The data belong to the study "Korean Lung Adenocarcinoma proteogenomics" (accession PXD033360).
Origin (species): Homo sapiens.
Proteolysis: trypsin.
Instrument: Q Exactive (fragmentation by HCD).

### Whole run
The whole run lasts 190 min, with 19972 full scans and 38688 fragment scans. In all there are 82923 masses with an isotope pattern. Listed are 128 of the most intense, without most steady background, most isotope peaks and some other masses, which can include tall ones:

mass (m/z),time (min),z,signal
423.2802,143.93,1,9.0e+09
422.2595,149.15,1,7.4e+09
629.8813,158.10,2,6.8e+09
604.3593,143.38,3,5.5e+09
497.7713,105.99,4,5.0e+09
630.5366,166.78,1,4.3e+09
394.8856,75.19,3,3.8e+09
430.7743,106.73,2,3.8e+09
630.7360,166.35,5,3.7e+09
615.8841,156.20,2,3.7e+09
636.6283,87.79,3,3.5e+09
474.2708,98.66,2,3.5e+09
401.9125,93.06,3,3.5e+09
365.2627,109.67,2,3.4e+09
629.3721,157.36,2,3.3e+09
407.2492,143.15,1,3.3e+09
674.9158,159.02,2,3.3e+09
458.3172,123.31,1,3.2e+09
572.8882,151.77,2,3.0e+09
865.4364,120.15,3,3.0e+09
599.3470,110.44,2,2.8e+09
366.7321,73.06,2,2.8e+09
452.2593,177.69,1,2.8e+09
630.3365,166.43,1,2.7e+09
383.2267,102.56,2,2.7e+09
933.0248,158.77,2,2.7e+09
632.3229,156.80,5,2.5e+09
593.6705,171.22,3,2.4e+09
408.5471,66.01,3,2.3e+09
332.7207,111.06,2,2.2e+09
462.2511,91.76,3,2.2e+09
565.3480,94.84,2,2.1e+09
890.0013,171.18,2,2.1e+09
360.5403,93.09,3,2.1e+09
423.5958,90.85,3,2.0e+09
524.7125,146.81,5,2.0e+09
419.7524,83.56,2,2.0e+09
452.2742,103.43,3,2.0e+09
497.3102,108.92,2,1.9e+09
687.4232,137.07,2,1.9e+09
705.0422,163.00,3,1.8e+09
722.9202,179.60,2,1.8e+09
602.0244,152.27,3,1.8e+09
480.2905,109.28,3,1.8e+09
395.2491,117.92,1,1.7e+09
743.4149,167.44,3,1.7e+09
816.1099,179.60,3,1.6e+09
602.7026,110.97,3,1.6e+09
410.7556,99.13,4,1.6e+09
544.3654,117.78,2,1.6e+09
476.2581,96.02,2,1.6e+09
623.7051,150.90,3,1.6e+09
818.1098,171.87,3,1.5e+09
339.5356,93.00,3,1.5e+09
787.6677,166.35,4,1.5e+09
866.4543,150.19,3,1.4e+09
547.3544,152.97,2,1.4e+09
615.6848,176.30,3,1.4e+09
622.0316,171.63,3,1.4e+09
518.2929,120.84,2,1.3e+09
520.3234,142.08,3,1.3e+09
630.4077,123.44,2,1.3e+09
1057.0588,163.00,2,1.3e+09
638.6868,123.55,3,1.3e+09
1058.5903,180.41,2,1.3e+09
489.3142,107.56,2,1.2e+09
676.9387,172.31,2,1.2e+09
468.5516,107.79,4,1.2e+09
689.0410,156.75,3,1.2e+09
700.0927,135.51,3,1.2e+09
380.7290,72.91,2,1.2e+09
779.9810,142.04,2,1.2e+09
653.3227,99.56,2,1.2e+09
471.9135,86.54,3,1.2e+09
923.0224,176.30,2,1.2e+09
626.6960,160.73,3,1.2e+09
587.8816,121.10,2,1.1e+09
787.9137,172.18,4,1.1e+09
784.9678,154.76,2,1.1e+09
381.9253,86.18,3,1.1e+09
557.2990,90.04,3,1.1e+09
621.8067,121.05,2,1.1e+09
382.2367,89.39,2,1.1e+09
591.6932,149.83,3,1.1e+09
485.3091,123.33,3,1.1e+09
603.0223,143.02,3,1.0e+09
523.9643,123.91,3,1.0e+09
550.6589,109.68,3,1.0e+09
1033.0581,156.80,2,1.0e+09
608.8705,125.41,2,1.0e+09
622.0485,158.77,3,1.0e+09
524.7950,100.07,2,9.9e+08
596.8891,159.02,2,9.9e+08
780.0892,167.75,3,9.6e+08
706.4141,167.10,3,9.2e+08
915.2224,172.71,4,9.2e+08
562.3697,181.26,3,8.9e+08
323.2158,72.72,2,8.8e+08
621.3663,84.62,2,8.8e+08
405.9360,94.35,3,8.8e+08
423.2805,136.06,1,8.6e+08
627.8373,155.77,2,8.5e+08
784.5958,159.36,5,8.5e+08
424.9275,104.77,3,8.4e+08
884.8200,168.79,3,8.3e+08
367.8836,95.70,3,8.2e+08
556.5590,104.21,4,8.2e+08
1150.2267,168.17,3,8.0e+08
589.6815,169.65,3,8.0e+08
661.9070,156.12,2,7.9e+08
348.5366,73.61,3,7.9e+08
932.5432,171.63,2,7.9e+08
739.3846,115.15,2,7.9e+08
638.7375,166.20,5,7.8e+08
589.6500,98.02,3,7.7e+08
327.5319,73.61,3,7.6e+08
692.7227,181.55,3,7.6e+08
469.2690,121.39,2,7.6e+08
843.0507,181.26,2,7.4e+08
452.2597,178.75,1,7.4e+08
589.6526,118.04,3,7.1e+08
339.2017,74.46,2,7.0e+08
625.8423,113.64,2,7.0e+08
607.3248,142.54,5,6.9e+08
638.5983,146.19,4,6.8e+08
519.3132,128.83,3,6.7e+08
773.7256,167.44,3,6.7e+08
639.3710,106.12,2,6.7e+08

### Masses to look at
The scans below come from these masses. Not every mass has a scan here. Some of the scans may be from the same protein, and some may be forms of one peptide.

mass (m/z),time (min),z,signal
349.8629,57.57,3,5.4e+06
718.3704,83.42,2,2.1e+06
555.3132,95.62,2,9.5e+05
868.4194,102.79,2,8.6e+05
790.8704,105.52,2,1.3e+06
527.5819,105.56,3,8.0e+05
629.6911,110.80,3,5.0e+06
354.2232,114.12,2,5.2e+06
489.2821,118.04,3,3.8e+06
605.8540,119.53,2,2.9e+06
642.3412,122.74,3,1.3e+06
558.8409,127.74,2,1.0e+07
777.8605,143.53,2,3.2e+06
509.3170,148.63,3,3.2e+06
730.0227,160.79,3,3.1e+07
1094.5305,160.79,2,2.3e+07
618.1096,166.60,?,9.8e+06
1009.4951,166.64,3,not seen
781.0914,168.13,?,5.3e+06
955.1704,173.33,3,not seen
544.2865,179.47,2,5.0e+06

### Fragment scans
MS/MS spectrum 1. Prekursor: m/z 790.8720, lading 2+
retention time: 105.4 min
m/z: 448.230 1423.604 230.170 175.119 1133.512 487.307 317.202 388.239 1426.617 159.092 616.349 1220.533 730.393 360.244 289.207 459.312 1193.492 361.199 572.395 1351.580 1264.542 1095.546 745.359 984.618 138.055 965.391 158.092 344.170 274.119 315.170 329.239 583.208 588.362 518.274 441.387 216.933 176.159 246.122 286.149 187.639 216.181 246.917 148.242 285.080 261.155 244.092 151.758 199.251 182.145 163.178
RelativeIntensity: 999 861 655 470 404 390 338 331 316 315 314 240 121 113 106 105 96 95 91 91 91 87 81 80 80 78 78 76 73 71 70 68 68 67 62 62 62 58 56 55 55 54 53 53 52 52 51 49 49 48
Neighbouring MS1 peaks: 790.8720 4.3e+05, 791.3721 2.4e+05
First choice: [TMT6plex]-SAVENC[Carbamidomethyl]QDSWR
Match confidence: almost certain
From: 6-phosphogluconate dehydrogenase, decarboxylating (PGD, P52209)
Peak labels: 175.119 (y1), 361.199 (y2), 448.230 (y3), 965.391 (y7), 1193.492 (y9), 1264.542 (y10), 317.202 (b1), 388.239 (b2), 487.307 (b3), 616.349 (b4), 730.393 (b5), 1133.512 (b8), 1220.533 (b9), 158.092 (y1-NH3), 344.170 (y2-NH3), 289.207 (a1), 360.244 (a2), 459.312 (a3), 244.092 (int(EN)), 246.122 (int(SW-CO)), 274.119 (int(SW)), 159.092 (Imm-W), 230.170 (tag ion)

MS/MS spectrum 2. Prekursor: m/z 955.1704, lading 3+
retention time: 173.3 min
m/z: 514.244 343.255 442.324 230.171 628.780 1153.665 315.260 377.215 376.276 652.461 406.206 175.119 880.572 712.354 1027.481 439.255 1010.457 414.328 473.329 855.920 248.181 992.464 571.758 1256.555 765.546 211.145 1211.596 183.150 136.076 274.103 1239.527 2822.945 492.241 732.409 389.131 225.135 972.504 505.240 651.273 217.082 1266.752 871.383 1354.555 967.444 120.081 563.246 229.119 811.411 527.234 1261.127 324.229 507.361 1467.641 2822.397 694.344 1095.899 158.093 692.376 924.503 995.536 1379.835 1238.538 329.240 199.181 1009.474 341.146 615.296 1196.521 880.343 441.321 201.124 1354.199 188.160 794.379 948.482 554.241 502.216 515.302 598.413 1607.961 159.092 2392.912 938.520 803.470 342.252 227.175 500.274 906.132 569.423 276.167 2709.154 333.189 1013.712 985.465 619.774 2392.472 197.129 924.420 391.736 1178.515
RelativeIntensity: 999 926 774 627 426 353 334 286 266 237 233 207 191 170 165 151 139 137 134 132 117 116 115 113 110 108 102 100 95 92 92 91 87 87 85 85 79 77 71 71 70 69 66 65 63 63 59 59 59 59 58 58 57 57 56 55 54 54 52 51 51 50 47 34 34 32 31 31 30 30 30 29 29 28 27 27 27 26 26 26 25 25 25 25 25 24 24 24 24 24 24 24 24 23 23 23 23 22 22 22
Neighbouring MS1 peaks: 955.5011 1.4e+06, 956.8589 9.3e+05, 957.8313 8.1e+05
First choice: [TMT6plex]-LVPLLDTGDIIIDGGN[Deamidated]SEYRDTTR
Match confidence: almost certain
From: 6-phosphogluconate dehydrogenase, decarboxylating (PGD, P52209)
Peak labels: 175.119 (y1), 276.167 (y2), 377.215 (y3), 492.241 (y4), 811.411 (y6), 406.206 (y6^2+), 1027.481 (y8), 514.244 (y8^2+), 571.758 (y9^2+), 1256.555 (y11), 628.780 (y11^2+), 855.920 (y15^2+), 992.464 (y18^2+), 1211.596 (y22^2+), 1261.127 (y23^2+), 343.255 (b1), 442.324 (b2), 652.461 (b4), 765.546 (b5), 880.572 (b6), 1153.665 (b9), 1266.752 (b10), 1379.835 (b11), 1607.961 (b13), 158.093 (y1-NH3), 794.379 (y6-NH3), 1009.474 (y8-H2O), 1010.457 (y8-NH3), 505.240 (y8-H2O^2+), 563.246 (y9-NH3^2+), 1238.538 (y11-H2O), 1239.527 (y11-NH3), 619.774 (y11-H2O^2+), 1354.555 (y12-NH3), 1467.641 (y13-NH3), 315.260 (a1), 414.328 (a2), 183.150 (int(PL-CO)), 197.129 (int(VP)), 199.181 (int(LL-CO)), 201.124 (int(LD-CO)), 211.145 (int(PL)), 217.082 (int(DT)), 227.175 (int(LL)), 229.119 (int(LD)), 274.103 (int(DTG)), 324.229 (int(PLL)), 389.131 (int(DTGD)), 439.255 (int(PLLD)), 136.076 (Imm-Y), 230.171 (tag ion)

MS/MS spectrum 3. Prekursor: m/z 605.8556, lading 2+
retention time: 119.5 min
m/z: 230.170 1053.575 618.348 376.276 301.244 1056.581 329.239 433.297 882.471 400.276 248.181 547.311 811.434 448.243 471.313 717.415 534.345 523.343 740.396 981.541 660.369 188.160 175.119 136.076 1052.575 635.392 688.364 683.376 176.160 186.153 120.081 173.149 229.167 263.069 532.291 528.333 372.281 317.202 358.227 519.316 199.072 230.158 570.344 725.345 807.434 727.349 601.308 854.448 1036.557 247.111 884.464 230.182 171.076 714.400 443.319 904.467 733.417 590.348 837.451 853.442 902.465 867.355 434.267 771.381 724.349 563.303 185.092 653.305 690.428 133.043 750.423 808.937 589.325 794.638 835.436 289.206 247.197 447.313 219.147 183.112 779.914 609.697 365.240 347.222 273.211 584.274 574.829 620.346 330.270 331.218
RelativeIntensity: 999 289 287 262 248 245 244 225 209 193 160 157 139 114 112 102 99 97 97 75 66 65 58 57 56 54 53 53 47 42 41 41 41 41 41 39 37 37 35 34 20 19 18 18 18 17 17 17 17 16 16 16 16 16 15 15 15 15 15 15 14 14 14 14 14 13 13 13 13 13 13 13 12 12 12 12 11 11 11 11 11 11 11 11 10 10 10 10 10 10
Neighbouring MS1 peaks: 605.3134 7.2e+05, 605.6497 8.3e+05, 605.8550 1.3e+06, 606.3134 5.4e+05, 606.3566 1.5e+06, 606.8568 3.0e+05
First choice: [TMT6plex]-VAAGC[Carbamidomethyl]FK[TMT6plex]
Match confidence: almost certain
From: Protein furry homolog-like (FRYL, O94915)
Peak labels: 376.276 (y1), 523.343 (y2), 683.376 (y3), 740.396 (y4), 811.434 (y5), 882.471 (y6), 329.239 (b1), 400.276 (b2), 471.313 (b3), 528.333 (b4), 688.364 (b5), 835.436 (b6), 301.244 (a1), 372.281 (a2), 443.319 (a3), 660.369 (a5), 807.434 (a6), 120.081 (Imm-F), 133.043 (Imm-C(cam)), 230.170 (tag ion)
Likely interfering peptide: [TMT6plex]-SM[Oxidation]VAVMDSDTTGK[TMT6plex], 3+, precursor 605.98. Ions: 433.297 (y2), 534.345 (y3), 563.303 (b3), 635.392 (y4), 750.423 (y5), 837.451 (y6)

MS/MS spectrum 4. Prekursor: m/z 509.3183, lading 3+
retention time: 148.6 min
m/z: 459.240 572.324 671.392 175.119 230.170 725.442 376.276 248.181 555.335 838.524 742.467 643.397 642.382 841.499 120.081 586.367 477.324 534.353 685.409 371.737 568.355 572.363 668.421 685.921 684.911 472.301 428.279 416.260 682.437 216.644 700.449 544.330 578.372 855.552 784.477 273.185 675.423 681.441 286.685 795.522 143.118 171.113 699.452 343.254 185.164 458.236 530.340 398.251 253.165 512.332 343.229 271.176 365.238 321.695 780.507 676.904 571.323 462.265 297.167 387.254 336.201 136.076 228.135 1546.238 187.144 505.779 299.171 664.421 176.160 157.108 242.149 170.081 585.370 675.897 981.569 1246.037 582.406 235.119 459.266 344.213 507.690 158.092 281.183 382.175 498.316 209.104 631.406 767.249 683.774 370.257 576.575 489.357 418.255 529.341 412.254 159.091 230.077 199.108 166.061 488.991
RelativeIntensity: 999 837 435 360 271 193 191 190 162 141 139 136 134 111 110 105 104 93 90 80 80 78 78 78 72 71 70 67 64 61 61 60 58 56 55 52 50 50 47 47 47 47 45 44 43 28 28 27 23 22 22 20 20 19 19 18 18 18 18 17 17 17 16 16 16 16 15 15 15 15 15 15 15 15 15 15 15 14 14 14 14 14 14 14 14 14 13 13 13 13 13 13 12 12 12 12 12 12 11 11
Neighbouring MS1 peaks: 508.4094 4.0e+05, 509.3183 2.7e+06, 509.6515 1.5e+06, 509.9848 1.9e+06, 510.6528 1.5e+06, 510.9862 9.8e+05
First choice: [TMT6plex]-GGDLVLGLGALRR
Match confidence: almost certain
From: Intermediate conductance calcium-activated potassium channel protein 4 (KCNN4, O15554)
Peak labels: 175.119 (y1), 572.363 (y5), 286.685 (y5^2+), 343.229 (y6^2+), 742.467 (y7), 371.737 (y7^2+), 855.552 (y8), 428.279 (y8^2+), 534.353 (y10^2+), 344.213 (b2), 459.240 (b3), 572.324 (b4), 671.392 (b5), 784.477 (b6), 841.499 (b7), 157.108 (y1-H2O), 158.092 (y1-NH3), 498.316 (y4-NH3), 555.335 (y5-NH3), 668.421 (y6-NH3), 725.442 (y7-NH3), 838.524 (y8-NH3), 544.330 (a4), 643.397 (a5), 143.118 (int(LG-CO)), 171.113 (int(LG)), 228.135 (int(GLG)), 242.149 (int(LGA)), 299.171 (int(GLGA)), 398.251 (int(GALR)), 230.170 (tag ion)

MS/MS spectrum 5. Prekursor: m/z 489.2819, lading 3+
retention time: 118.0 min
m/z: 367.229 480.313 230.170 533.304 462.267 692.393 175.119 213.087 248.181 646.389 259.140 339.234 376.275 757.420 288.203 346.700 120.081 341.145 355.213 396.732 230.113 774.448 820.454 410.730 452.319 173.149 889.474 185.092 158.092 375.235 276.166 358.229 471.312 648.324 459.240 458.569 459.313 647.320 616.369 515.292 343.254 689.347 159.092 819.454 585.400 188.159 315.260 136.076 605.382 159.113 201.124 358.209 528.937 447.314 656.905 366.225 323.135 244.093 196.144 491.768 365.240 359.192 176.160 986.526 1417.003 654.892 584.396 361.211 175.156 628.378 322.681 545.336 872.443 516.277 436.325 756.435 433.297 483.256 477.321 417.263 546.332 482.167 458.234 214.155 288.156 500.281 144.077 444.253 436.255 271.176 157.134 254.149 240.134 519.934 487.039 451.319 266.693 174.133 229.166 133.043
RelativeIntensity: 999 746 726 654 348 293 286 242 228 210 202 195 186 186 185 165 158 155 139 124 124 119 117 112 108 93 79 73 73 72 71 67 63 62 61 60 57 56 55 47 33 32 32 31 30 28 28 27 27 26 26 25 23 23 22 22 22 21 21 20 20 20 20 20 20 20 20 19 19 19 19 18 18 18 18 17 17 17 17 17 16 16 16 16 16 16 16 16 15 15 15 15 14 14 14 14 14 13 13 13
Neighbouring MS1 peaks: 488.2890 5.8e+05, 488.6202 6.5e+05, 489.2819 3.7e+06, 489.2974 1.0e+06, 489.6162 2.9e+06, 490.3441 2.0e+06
First choice: [TMT6plex]-HLPDQLASVTR
Match confidence: almost certain
From: Sedoheptulokinase (SHPK, Q9UHJ6)
Peak labels: 175.119 (y1), 276.166 (y2), 375.235 (y3), 462.267 (y4), 533.304 (y5), 646.389 (y6), 774.448 (y7), 889.474 (y8), 986.526 (y9), 367.229 (b1), 480.313 (b2), 692.393 (b4), 346.700 (b4^2+), 820.454 (b5), 410.730 (b5^2+), 158.092 (y1-NH3), 259.140 (y2-NH3), 358.209 (y3-NH3), 444.253 (y4-H2O), 515.292 (y5-H2O), 516.277 (y5-NH3), 628.378 (y6-H2O), 756.435 (y7-H2O), 757.420 (y7-NH3), 872.443 (y8-NH3), 339.234 (a1), 452.319 (a2), 185.092 (int(PD-CO)), 201.124 (int(VT)), 213.087 (int(PD)), 244.093 (int(DQ)), 288.156 (int(SVT)), 341.145 (int(PDQ)), 359.192 (int(ASVT)), 230.170 (tag ion)

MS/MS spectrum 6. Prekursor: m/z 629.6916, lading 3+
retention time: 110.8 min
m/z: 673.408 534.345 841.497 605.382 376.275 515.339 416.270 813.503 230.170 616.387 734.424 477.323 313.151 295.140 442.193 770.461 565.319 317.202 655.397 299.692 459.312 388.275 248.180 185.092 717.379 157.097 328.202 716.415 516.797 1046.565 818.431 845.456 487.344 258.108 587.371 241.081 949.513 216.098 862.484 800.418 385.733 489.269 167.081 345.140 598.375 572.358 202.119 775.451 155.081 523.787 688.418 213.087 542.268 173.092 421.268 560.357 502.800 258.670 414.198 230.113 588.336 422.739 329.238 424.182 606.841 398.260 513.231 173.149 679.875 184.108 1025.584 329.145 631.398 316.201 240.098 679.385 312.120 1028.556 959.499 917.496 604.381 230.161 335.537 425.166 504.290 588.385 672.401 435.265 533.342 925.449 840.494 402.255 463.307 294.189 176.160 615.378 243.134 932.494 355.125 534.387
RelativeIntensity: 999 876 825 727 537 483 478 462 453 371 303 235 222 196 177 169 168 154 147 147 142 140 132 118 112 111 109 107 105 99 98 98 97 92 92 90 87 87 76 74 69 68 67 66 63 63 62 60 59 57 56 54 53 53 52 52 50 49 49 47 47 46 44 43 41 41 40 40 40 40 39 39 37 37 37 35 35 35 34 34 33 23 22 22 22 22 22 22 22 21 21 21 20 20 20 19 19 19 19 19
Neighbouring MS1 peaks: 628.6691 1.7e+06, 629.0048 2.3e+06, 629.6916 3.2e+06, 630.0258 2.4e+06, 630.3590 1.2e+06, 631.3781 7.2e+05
First choice: [TMT6plex]-SVVTGPAPSQEAGTK[TMT6plex]
Match confidence: almost certain
From: Protein-glutamine gamma-glutamyltransferase 2 (TGM2, P21980)
Peak labels: 376.275 (y1), 477.323 (y2), 534.345 (y3), 605.382 (y4), 734.424 (y5), 862.484 (y6), 949.513 (y7), 1046.565 (y8), 523.787 (y8^2+), 317.202 (b1), 416.270 (b2), 515.339 (b3), 616.387 (b4), 673.408 (b5), 770.461 (b6), 841.497 (b7), 1025.584 (b9), 459.312 (y2-H2O), 230.161 (y2-H2O^2+), 258.670 (y3-H2O^2+), 587.371 (y4-H2O), 294.189 (y4-H2O^2+), 716.415 (y5-H2O), 845.456 (y6-NH3), 422.739 (y6-H2O^2+), 932.494 (y7-NH3), 1028.556 (y8-H2O), 398.260 (b2-H2O), 598.375 (b4-H2O), 655.397 (b5-H2O), 388.275 (a2), 487.344 (a3), 813.503 (a7), 155.081 (int(GP)), 157.097 (int(PS-CO)), 167.081 (int(PS-H2O)), 185.092 (int(PS)), 216.098 (int(SQ)), 230.113 (int(AGT)), 240.098 (int(QE-H2O)), 258.108 (int(QE)), 295.140 (int(PSQ-H2O)), 313.151 (int(PSQ)), 329.145 (int(QEA)), 345.140 (int(SQE)), 442.193 (int(PSQE)), 513.231 (int(PSQEA)), 230.170 (tag ion)

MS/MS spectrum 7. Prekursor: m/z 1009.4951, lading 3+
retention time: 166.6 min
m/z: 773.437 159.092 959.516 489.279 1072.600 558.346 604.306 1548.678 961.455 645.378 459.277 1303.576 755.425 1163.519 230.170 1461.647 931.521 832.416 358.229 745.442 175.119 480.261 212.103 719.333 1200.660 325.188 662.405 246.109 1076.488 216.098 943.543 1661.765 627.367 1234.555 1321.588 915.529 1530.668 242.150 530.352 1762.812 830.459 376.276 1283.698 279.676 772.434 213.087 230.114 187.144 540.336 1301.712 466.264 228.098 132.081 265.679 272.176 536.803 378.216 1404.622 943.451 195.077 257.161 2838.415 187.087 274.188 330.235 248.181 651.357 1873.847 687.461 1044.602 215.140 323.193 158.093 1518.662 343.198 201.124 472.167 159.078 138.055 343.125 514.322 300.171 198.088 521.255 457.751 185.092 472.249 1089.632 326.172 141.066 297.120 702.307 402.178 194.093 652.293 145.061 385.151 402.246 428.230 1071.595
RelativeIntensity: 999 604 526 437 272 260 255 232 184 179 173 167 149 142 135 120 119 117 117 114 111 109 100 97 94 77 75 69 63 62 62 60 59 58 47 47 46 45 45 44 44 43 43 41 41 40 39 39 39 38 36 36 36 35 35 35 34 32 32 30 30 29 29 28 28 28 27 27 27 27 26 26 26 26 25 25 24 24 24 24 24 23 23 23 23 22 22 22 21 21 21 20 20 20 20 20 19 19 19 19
First choice: [TMT6plex]-QTVSQWLQTLSGM[Oxidation]SASDELDDSQVR
Match confidence: almost certain
From: Vacuolar protein sorting-associated protein 28 homolog (VPS28, Q9UK41)
Peak labels: 175.119 (y1), 274.188 (y2), 402.246 (y3), 489.279 (y4), 604.306 (y5), 719.333 (y6), 832.416 (y7), 961.455 (y8), 1076.488 (y9), 1163.519 (y10), 1234.555 (y11), 1321.588 (y12), 358.229 (b1), 459.277 (b2), 558.346 (b3), 645.378 (b4), 773.437 (b5), 959.516 (b6), 1072.600 (b7), 1200.660 (b8), 1301.712 (b9), 158.093 (y1-NH3), 257.161 (y2-NH3), 472.249 (y4-NH3), 702.307 (y6-NH3), 943.451 (y8-H2O), 1303.576 (y12-H2O), 652.293 (y12-H2O^2+), 1404.622 (y13-CH4SO), 1461.647 (y14-CH4SO), 1548.678 (y15-CH4SO), 1661.765 (y16-CH4SO), 1762.812 (y17-CH4SO), 540.336 (b3-H2O), 627.367 (b4-H2O), 755.425 (b5-H2O), 1283.698 (b9-H2O), 330.235 (a1), 530.352 (a3), 745.442 (a5), 931.521 (a6), 1044.602 (a7), 141.066 (int(SA-H2O)), 145.061 (int(SG)), 159.078 (int(SA)), 187.144 (int(TL-CO)), 198.088 (int(SQ-H2O)), 201.124 (int(TV)), 212.103 (int(QT-H2O)), 215.140 (int(TL)), 216.098 (int(SQ)), 228.098 (int(SAS-H2O)), 230.114 (int(QT)), 242.150 (int(LQ)), 246.109 (int(SAS)), 272.176 (int(WL-CO)), 300.171 (int(WL)), 325.188 (int(LQT-H2O)), 343.198 (int(LQT)), 402.178 (int(SQW)), 428.230 (int(QWL)), 159.092 (Imm-W), 230.170 (tag ion)

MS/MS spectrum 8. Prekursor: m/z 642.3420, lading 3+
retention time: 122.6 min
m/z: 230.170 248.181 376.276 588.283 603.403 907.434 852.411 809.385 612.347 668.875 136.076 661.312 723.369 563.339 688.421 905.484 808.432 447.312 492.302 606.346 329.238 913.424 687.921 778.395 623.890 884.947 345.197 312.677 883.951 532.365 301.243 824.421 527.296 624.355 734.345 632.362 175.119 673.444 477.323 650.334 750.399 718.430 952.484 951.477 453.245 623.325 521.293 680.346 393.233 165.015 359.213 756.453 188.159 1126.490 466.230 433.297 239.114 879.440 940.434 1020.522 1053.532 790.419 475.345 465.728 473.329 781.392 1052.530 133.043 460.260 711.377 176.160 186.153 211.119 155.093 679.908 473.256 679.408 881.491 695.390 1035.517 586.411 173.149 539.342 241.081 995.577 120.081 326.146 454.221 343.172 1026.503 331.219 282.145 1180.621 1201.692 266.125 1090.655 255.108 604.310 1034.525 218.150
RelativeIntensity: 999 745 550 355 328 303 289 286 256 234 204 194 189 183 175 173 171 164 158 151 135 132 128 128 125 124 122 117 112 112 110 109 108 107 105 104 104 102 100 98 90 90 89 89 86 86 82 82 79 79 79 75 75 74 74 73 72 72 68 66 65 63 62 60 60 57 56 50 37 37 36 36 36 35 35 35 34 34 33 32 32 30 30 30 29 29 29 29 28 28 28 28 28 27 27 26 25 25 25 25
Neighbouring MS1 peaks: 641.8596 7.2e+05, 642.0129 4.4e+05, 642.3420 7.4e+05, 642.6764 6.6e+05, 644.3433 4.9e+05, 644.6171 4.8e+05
First choice: [TMT6plex]-YQEQELPPSPPSAPR
Match confidence: highly likely
From: Ras-related protein R-Ras (RRAS, P10301)
Peak labels: 175.119 (y1), 527.296 (y5), 624.355 (y6), 312.677 (y6^2+), 711.377 (y7), 808.432 (y8), 905.484 (y9), 453.245 (y9^2+), 393.233 (b1), 521.293 (b2), 650.334 (b3), 778.395 (b4), 907.434 (b5), 1020.522 (b6), 790.419 (y8-H2O), 750.399 (a4), 879.440 (a5), 136.076 (Imm-Y), 230.170 (tag ion)

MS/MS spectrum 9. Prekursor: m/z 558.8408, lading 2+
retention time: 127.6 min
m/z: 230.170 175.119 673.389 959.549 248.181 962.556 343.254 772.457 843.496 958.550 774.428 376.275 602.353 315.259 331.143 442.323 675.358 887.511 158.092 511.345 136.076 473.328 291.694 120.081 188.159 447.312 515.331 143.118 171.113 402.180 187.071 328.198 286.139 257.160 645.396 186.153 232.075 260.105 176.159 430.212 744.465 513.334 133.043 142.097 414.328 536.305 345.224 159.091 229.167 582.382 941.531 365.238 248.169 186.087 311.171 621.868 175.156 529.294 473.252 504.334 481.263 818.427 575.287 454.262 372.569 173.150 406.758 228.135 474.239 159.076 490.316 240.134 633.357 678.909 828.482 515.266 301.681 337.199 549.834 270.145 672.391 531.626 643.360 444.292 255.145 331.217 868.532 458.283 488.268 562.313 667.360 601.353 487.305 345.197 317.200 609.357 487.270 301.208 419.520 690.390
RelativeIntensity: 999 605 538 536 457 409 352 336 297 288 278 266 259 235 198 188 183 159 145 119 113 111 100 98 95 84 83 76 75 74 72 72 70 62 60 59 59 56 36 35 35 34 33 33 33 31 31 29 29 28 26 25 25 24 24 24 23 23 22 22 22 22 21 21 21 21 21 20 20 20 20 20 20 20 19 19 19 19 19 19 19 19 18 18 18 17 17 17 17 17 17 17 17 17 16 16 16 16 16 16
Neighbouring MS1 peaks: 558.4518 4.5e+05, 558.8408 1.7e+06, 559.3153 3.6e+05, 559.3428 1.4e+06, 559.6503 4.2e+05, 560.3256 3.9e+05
First choice: [TMT6plex]-LVC[Carbamidomethyl]AVAVR
Match confidence: almost certain
From: Lipopolysaccharide-responsive and beige-like anchor protein (LRBA, P50851)
Peak labels: 175.119 (y1), 345.224 (y3), 444.292 (y4), 515.331 (y5), 675.358 (y6), 774.428 (y7), 343.254 (b1), 442.323 (b2), 602.353 (b3), 673.389 (b4), 772.457 (b5), 843.496 (b6), 158.092 (y1-NH3), 257.160 (y2-NH3), 328.198 (y3-NH3), 315.259 (a1), 414.328 (a2), 645.396 (a4), 744.465 (a5), 549.834 (prec-H2O^2+), 331.143 (int(VC[Carbamidomethyl]A)), 402.180 (int(C[Carbamidomethyl]AVA)), 430.212 (int(VC[Carbamidomethyl]AV)), 133.043 (Imm-C(cam)), 230.170 (tag ion)

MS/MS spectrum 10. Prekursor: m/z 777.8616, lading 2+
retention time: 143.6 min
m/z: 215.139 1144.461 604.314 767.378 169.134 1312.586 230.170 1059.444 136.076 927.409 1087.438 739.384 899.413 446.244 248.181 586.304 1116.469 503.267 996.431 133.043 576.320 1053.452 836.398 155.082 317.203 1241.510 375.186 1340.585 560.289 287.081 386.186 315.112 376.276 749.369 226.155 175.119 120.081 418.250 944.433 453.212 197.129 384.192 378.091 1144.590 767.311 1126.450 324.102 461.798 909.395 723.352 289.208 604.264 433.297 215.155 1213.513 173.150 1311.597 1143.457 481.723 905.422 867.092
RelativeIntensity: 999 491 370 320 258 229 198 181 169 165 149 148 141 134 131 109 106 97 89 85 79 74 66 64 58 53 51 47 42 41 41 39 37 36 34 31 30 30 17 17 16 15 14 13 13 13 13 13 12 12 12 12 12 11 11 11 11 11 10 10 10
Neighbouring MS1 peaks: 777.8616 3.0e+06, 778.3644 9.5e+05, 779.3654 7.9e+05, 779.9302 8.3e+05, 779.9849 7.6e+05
First choice: [TMT6plex]-SEGTYC[Carbamidomethyl]C[Carbamidomethyl]GPVPV
Match confidence: almost certain
From: Protein-glutamine gamma-glutamyltransferase 2 (TGM2, P21980)
Peak labels: 215.139 (y2), 317.203 (b1), 446.244 (b2), 503.267 (b3), 604.314 (b4), 767.378 (b5), 927.409 (b6), 1087.438 (b7), 1144.461 (b8), 1241.510 (b9), 1340.585 (b10), 197.129 (y2-H2O), 586.304 (b4-H2O), 749.369 (b5-H2O), 909.395 (b6-H2O), 1126.450 (b8-H2O), 289.208 (a1), 418.250 (a2), 576.320 (a4), 739.384 (a5), 899.413 (a6), 1059.444 (a7), 1116.469 (a8), 1213.513 (a9), 1312.586 (a10), 155.082 (int(GP)), 315.112 (int(C[Carbamidomethyl]GP)), 324.102 (int(YC[Carbamidomethyl])), 378.091 (int(C[Carbamidomethyl]C[Carbamidomethyl]G)), 133.043 (Imm-C(cam)), 136.076 (Imm-Y), 230.170 (tag ion)

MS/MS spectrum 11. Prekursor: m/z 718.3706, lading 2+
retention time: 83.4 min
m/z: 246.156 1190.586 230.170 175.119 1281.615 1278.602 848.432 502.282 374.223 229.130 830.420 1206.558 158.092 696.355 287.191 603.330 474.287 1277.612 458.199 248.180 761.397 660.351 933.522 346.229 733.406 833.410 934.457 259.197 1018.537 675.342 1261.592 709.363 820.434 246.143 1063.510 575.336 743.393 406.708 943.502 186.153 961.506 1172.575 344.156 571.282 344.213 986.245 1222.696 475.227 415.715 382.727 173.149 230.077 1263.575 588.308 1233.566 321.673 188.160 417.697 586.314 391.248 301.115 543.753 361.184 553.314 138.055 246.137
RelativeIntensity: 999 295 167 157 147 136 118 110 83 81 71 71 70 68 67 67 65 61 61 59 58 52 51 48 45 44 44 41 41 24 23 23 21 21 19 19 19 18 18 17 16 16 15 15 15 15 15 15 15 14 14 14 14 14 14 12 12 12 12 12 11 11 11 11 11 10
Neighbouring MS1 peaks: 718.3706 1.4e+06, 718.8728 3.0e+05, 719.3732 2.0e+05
First choice: [TMT6plex]-GSQTGTSIGGDAR
Match confidence: almost certain
From: Synemin (SYNM, O15061)
Peak labels: 175.119 (y1), 246.156 (y2), 361.184 (y3), 475.227 (y5), 588.308 (y6), 675.342 (y7), 833.410 (y9), 934.457 (y10), 287.191 (b1), 374.223 (b2), 502.282 (b3), 603.330 (b4), 660.351 (b5), 761.397 (b6), 848.432 (b7), 961.506 (b8), 1018.537 (b9), 1190.586 (b11), 158.092 (y1-NH3), 229.130 (y2-NH3), 344.156 (y3-NH3), 458.199 (y5-NH3), 571.282 (y6-NH3), 743.393 (b6-H2O), 830.420 (b7-H2O), 943.502 (b8-H2O), 1172.575 (b11-H2O), 259.197 (a1), 346.229 (a2), 474.287 (a3), 575.336 (a4), 733.406 (a6), 820.434 (a7), 933.522 (a8), 709.363 (prec-H2O^2+), 230.077 (int(GGD)), 301.115 (int(GGDA)), 230.170 (tag ion)

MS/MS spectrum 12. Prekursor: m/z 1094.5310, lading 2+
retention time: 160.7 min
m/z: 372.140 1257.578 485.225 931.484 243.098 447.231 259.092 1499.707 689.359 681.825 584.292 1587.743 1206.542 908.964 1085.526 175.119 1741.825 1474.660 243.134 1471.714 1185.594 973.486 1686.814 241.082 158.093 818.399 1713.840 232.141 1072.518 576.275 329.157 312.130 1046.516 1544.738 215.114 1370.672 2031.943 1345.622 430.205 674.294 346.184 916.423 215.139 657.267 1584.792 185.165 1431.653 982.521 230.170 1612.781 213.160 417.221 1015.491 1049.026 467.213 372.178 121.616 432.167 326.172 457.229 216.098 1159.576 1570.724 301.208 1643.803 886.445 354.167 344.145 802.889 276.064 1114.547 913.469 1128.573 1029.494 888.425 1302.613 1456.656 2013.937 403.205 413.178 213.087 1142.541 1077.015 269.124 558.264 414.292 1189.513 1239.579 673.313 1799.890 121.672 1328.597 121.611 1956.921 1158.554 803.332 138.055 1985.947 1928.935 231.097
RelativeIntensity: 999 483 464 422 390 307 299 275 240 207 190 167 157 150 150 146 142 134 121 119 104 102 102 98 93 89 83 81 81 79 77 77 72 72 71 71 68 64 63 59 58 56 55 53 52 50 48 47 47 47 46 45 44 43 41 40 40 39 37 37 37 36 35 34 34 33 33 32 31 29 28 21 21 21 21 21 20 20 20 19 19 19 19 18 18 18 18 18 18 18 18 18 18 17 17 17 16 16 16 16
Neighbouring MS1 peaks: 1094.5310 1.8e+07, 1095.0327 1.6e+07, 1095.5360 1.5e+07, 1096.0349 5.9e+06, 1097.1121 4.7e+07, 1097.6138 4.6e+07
First choice: [Acetyl]-AEELVLERC[Carbamidomethyl]DLELETNGR
Match confidence: almost certain
From: Protein-glutamine gamma-glutamyltransferase 2 (TGM2, P21980)
Peak labels: 175.119 (y1), 232.141 (y2), 346.184 (y3), 447.231 (y4), 576.275 (y5), 689.359 (y6), 818.399 (y7), 931.484 (y8), 1046.516 (y9), 1206.542 (y10), 681.825 (y11^2+), 802.889 (y13^2+), 908.964 (y15^2+), 973.486 (y16^2+), 243.098 (b2), 372.140 (b3), 485.225 (b4), 584.292 (b5), 982.521 (b8), 1142.541 (b9), 1257.578 (b10), 1370.672 (b11), 1499.707 (b12), 1612.781 (b13), 1741.825 (b14), 1956.921 (b16), 2013.937 (b17), 158.093 (y1-NH3), 215.114 (y2-NH3), 329.157 (y3-NH3), 430.205 (y4-NH3), 558.264 (y5-H2O), 913.469 (y8-H2O), 1029.494 (y9-NH3), 1189.513 (y10-NH3), 1345.622 (y11-NH3), 673.313 (y11-NH3^2+), 1474.660 (y12-NH3), 1587.743 (y13-NH3), 1686.814 (y14-NH3), 1799.890 (y15-NH3), 1928.935 (y16-NH3), 467.213 (b4-H2O), 1239.579 (b10-H2O), 344.145 (a3), 457.229 (a4), 1471.714 (a12), 1584.792 (a13), 1713.840 (a14), 1985.947 (a17), 1085.526 (prec-H2O^2+), 185.165 (int(LV-CO)), 213.087 (int(ET-H2O)), 213.160 (int(LV)), 215.139 (int(EL-CO)), 216.098 (int(TN)), 231.097 (int(ET)), 241.082 (int(EE-H2O)), 243.134 (int(EL)), 259.092 (int(EE)), 276.064 (int(C[Carbamidomethyl]D)), 354.167 (int(EEL-H2O)), 372.178 (int(EEL)), 432.167 (int(RC[Carbamidomethyl]D))

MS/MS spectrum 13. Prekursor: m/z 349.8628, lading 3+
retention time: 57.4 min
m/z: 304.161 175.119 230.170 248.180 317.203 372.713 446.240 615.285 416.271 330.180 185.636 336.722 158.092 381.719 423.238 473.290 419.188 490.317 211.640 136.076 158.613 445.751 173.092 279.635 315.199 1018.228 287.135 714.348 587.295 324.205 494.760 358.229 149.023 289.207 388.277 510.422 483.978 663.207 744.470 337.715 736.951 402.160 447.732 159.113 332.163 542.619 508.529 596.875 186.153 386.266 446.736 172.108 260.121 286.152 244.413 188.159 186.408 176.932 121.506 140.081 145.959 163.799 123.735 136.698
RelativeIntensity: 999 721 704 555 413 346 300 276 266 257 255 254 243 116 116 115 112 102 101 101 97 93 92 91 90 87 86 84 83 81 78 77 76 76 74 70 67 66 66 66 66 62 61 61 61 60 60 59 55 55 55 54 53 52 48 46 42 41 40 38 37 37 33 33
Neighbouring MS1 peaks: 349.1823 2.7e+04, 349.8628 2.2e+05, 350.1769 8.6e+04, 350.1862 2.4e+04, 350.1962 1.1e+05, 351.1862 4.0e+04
First choice: [TMT6plex]-SVGRDER
Match confidence: almost certain
From: Protein-glutamine gamma-glutamyltransferase 2 (TGM2, P21980)
Peak labels: 175.119 (y1), 304.161 (y2), 419.188 (y3), 317.203 (b1), 416.271 (b2), 473.290 (b3), 315.199 (b4^2+), 372.713 (b5^2+), 158.092 (y1-NH3), 286.152 (y2-H2O), 287.135 (y2-NH3), 402.160 (y3-NH3), 279.635 (y4-NH3^2+), 615.285 (y5-NH3), 714.348 (y6-NH3), 289.207 (a1), 388.277 (a2), 230.170 (tag ion)

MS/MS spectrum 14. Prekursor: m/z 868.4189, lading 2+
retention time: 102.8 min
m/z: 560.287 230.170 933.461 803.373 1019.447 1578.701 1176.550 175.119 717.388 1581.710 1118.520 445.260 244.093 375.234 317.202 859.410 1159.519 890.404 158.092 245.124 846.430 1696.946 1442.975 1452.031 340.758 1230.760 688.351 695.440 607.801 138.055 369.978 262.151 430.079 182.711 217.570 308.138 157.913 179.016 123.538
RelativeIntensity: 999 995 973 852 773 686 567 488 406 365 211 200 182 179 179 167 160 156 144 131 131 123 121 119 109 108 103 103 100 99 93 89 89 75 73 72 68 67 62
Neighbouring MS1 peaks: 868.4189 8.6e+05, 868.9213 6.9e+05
First choice: [TMT6plex]-SQDQDSEVNELSR
Match confidence: almost certain
From: Zinc finger CCCH domain-containing protein 18 (ZC3H18, Q86VM9)
Peak labels: 175.119 (y1), 262.151 (y2), 375.234 (y3), 717.388 (y6), 846.430 (y7), 933.461 (y8), 1176.550 (y10), 317.202 (b1), 445.260 (b2), 560.287 (b3), 688.351 (b4), 803.373 (b5), 890.404 (b6), 1019.447 (b7), 1118.520 (b8), 158.092 (y1-NH3), 245.124 (y2-NH3), 1159.519 (y10-NH3), 859.410 (prec-H2O^2+), 244.093 (int(QD)), 230.170 (tag ion)

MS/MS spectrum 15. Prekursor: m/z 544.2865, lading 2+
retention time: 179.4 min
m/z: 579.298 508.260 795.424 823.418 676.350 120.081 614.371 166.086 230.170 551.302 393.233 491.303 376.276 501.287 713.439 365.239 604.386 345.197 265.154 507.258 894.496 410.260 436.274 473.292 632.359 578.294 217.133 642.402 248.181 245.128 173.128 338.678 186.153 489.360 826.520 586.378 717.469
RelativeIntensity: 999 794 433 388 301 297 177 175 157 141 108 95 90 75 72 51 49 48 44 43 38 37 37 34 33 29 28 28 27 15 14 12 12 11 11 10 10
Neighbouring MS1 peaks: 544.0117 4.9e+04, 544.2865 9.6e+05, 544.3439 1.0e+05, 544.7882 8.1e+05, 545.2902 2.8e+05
First choice: [TMT6plex]-YDAPFVF
Match confidence: almost certain
From: Protein-glutamine gamma-glutamyltransferase 2 (TGM2, P21980)
Peak labels: 166.086 (y1), 265.154 (y2), 393.233 (b1), 508.260 (b2), 579.298 (b3), 676.350 (b4), 823.418 (b5), 365.239 (a1), 551.302 (a3), 795.424 (a5), 217.133 (int(PF-CO)), 245.128 (int(PF)), 120.081 (Imm-F), 230.170 (tag ion)

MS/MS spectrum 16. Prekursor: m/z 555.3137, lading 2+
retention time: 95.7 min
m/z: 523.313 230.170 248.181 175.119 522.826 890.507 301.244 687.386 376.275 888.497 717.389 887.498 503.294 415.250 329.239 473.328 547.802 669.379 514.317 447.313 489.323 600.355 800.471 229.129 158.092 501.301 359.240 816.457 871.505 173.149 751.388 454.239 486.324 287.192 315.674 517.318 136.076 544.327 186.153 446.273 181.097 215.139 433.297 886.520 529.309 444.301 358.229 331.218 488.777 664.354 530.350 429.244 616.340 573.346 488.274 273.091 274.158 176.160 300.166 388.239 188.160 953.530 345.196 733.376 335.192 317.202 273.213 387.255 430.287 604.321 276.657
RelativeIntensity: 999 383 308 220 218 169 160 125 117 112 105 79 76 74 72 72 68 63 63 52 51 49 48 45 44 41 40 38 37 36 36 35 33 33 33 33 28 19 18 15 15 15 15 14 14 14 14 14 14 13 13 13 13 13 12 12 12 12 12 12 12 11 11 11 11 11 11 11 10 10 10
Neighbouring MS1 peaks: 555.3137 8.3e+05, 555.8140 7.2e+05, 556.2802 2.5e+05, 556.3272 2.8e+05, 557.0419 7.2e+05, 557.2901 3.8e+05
First choice: [TMT6plex]-VTSM[Oxidation]SLAR
Match confidence: almost certain
From: Putative phospholipase B-like 2 (PLBD2, Q8NHP8)
Peak labels: 175.119 (y1), 359.240 (y3), 446.273 (y4), 329.239 (b1), 430.287 (b2), 517.318 (b3), 664.354 (b4), 751.388 (b5), 158.092 (y1-NH3), 229.129 (y2-NH3), 429.244 (y4-NH3), 529.309 (y5-CH4SO), 616.340 (y6-CH4SO), 717.389 (y7-CH4SO), 600.355 (b4-CH4SO), 687.386 (b5-CH4SO), 733.376 (b5-H2O), 800.471 (b6-CH4SO), 871.505 (b7-CH4SO), 301.244 (a1), 489.323 (a3), 523.313 (prec-CH4SO^2+), 230.170 (tag ion)

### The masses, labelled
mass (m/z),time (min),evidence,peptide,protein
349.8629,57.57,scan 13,[TMT6plex]-SVGRDER,TGM2
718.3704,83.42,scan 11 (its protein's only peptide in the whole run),[TMT6plex]-GSQTGTSIGGDAR,SYNM (rests on one peptide)
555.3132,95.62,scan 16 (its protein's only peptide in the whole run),[TMT6plex]-VTSM[Oxidation]SLAR,PLBD2 (rests on one peptide)
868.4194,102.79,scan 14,[TMT6plex]-SQDQDSEVNELSR,ZC3H18
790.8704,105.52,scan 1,[TMT6plex]-SAVENC[Carbamidomethyl]QDSWR,PGD
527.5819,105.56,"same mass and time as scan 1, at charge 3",[TMT6plex]-SAVENC[Carbamidomethyl]QDSWR,PGD
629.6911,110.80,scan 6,[TMT6plex]-SVVTGPAPSQEAGTK[TMT6plex],TGM2
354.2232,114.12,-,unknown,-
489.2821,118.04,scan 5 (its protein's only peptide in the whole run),[TMT6plex]-HLPDQLASVTR,SHPK (rests on one peptide)
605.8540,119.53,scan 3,[TMT6plex]-VAAGC[Carbamidomethyl]FK[TMT6plex],FRYL
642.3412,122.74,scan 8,[TMT6plex]-YQEQELPPSPPSAPR,RRAS
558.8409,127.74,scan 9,[TMT6plex]-LVC[Carbamidomethyl]AVAVR,LRBA
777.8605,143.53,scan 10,[TMT6plex]-SEGTYC[Carbamidomethyl]C[Carbamidomethyl]GPVPV,TGM2
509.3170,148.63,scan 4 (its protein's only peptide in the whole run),[TMT6plex]-GGDLVLGLGALRR,KCNN4 (rests on one peptide)
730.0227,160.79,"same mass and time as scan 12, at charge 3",[Acetyl]-AEELVLERC[Carbamidomethyl]DLELETNGR,TGM2
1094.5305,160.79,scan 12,[Acetyl]-AEELVLERC[Carbamidomethyl]DLELETNGR,TGM2
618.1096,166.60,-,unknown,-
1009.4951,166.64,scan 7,[TMT6plex]-QTVSQWLQTLSGM[Oxidation]SASDELDDSQVR,VPS28
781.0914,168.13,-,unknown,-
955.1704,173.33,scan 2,[TMT6plex]-LVPLLDTGDIIIDGGN[Deamidated]SEYRDTTR,PGD
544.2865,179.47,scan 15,[TMT6plex]-YDAPFVF,TGM2

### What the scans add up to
- Scans 1 and 2: 2 peptides of 6-phosphogluconate dehydrogenase, decarboxylating (PGD, P52209). These scans cover residues 88-111 and 397-407 of its 483 residues.
- Scans 6, 10, 12, 13 and 15: 5 peptides of Protein-glutamine gamma-glutamyltransferase 2 (TGM2, P21980). These scans cover residues 2-19, 60-74, 365-376, 388-394 and 430-436 of its 687 residues.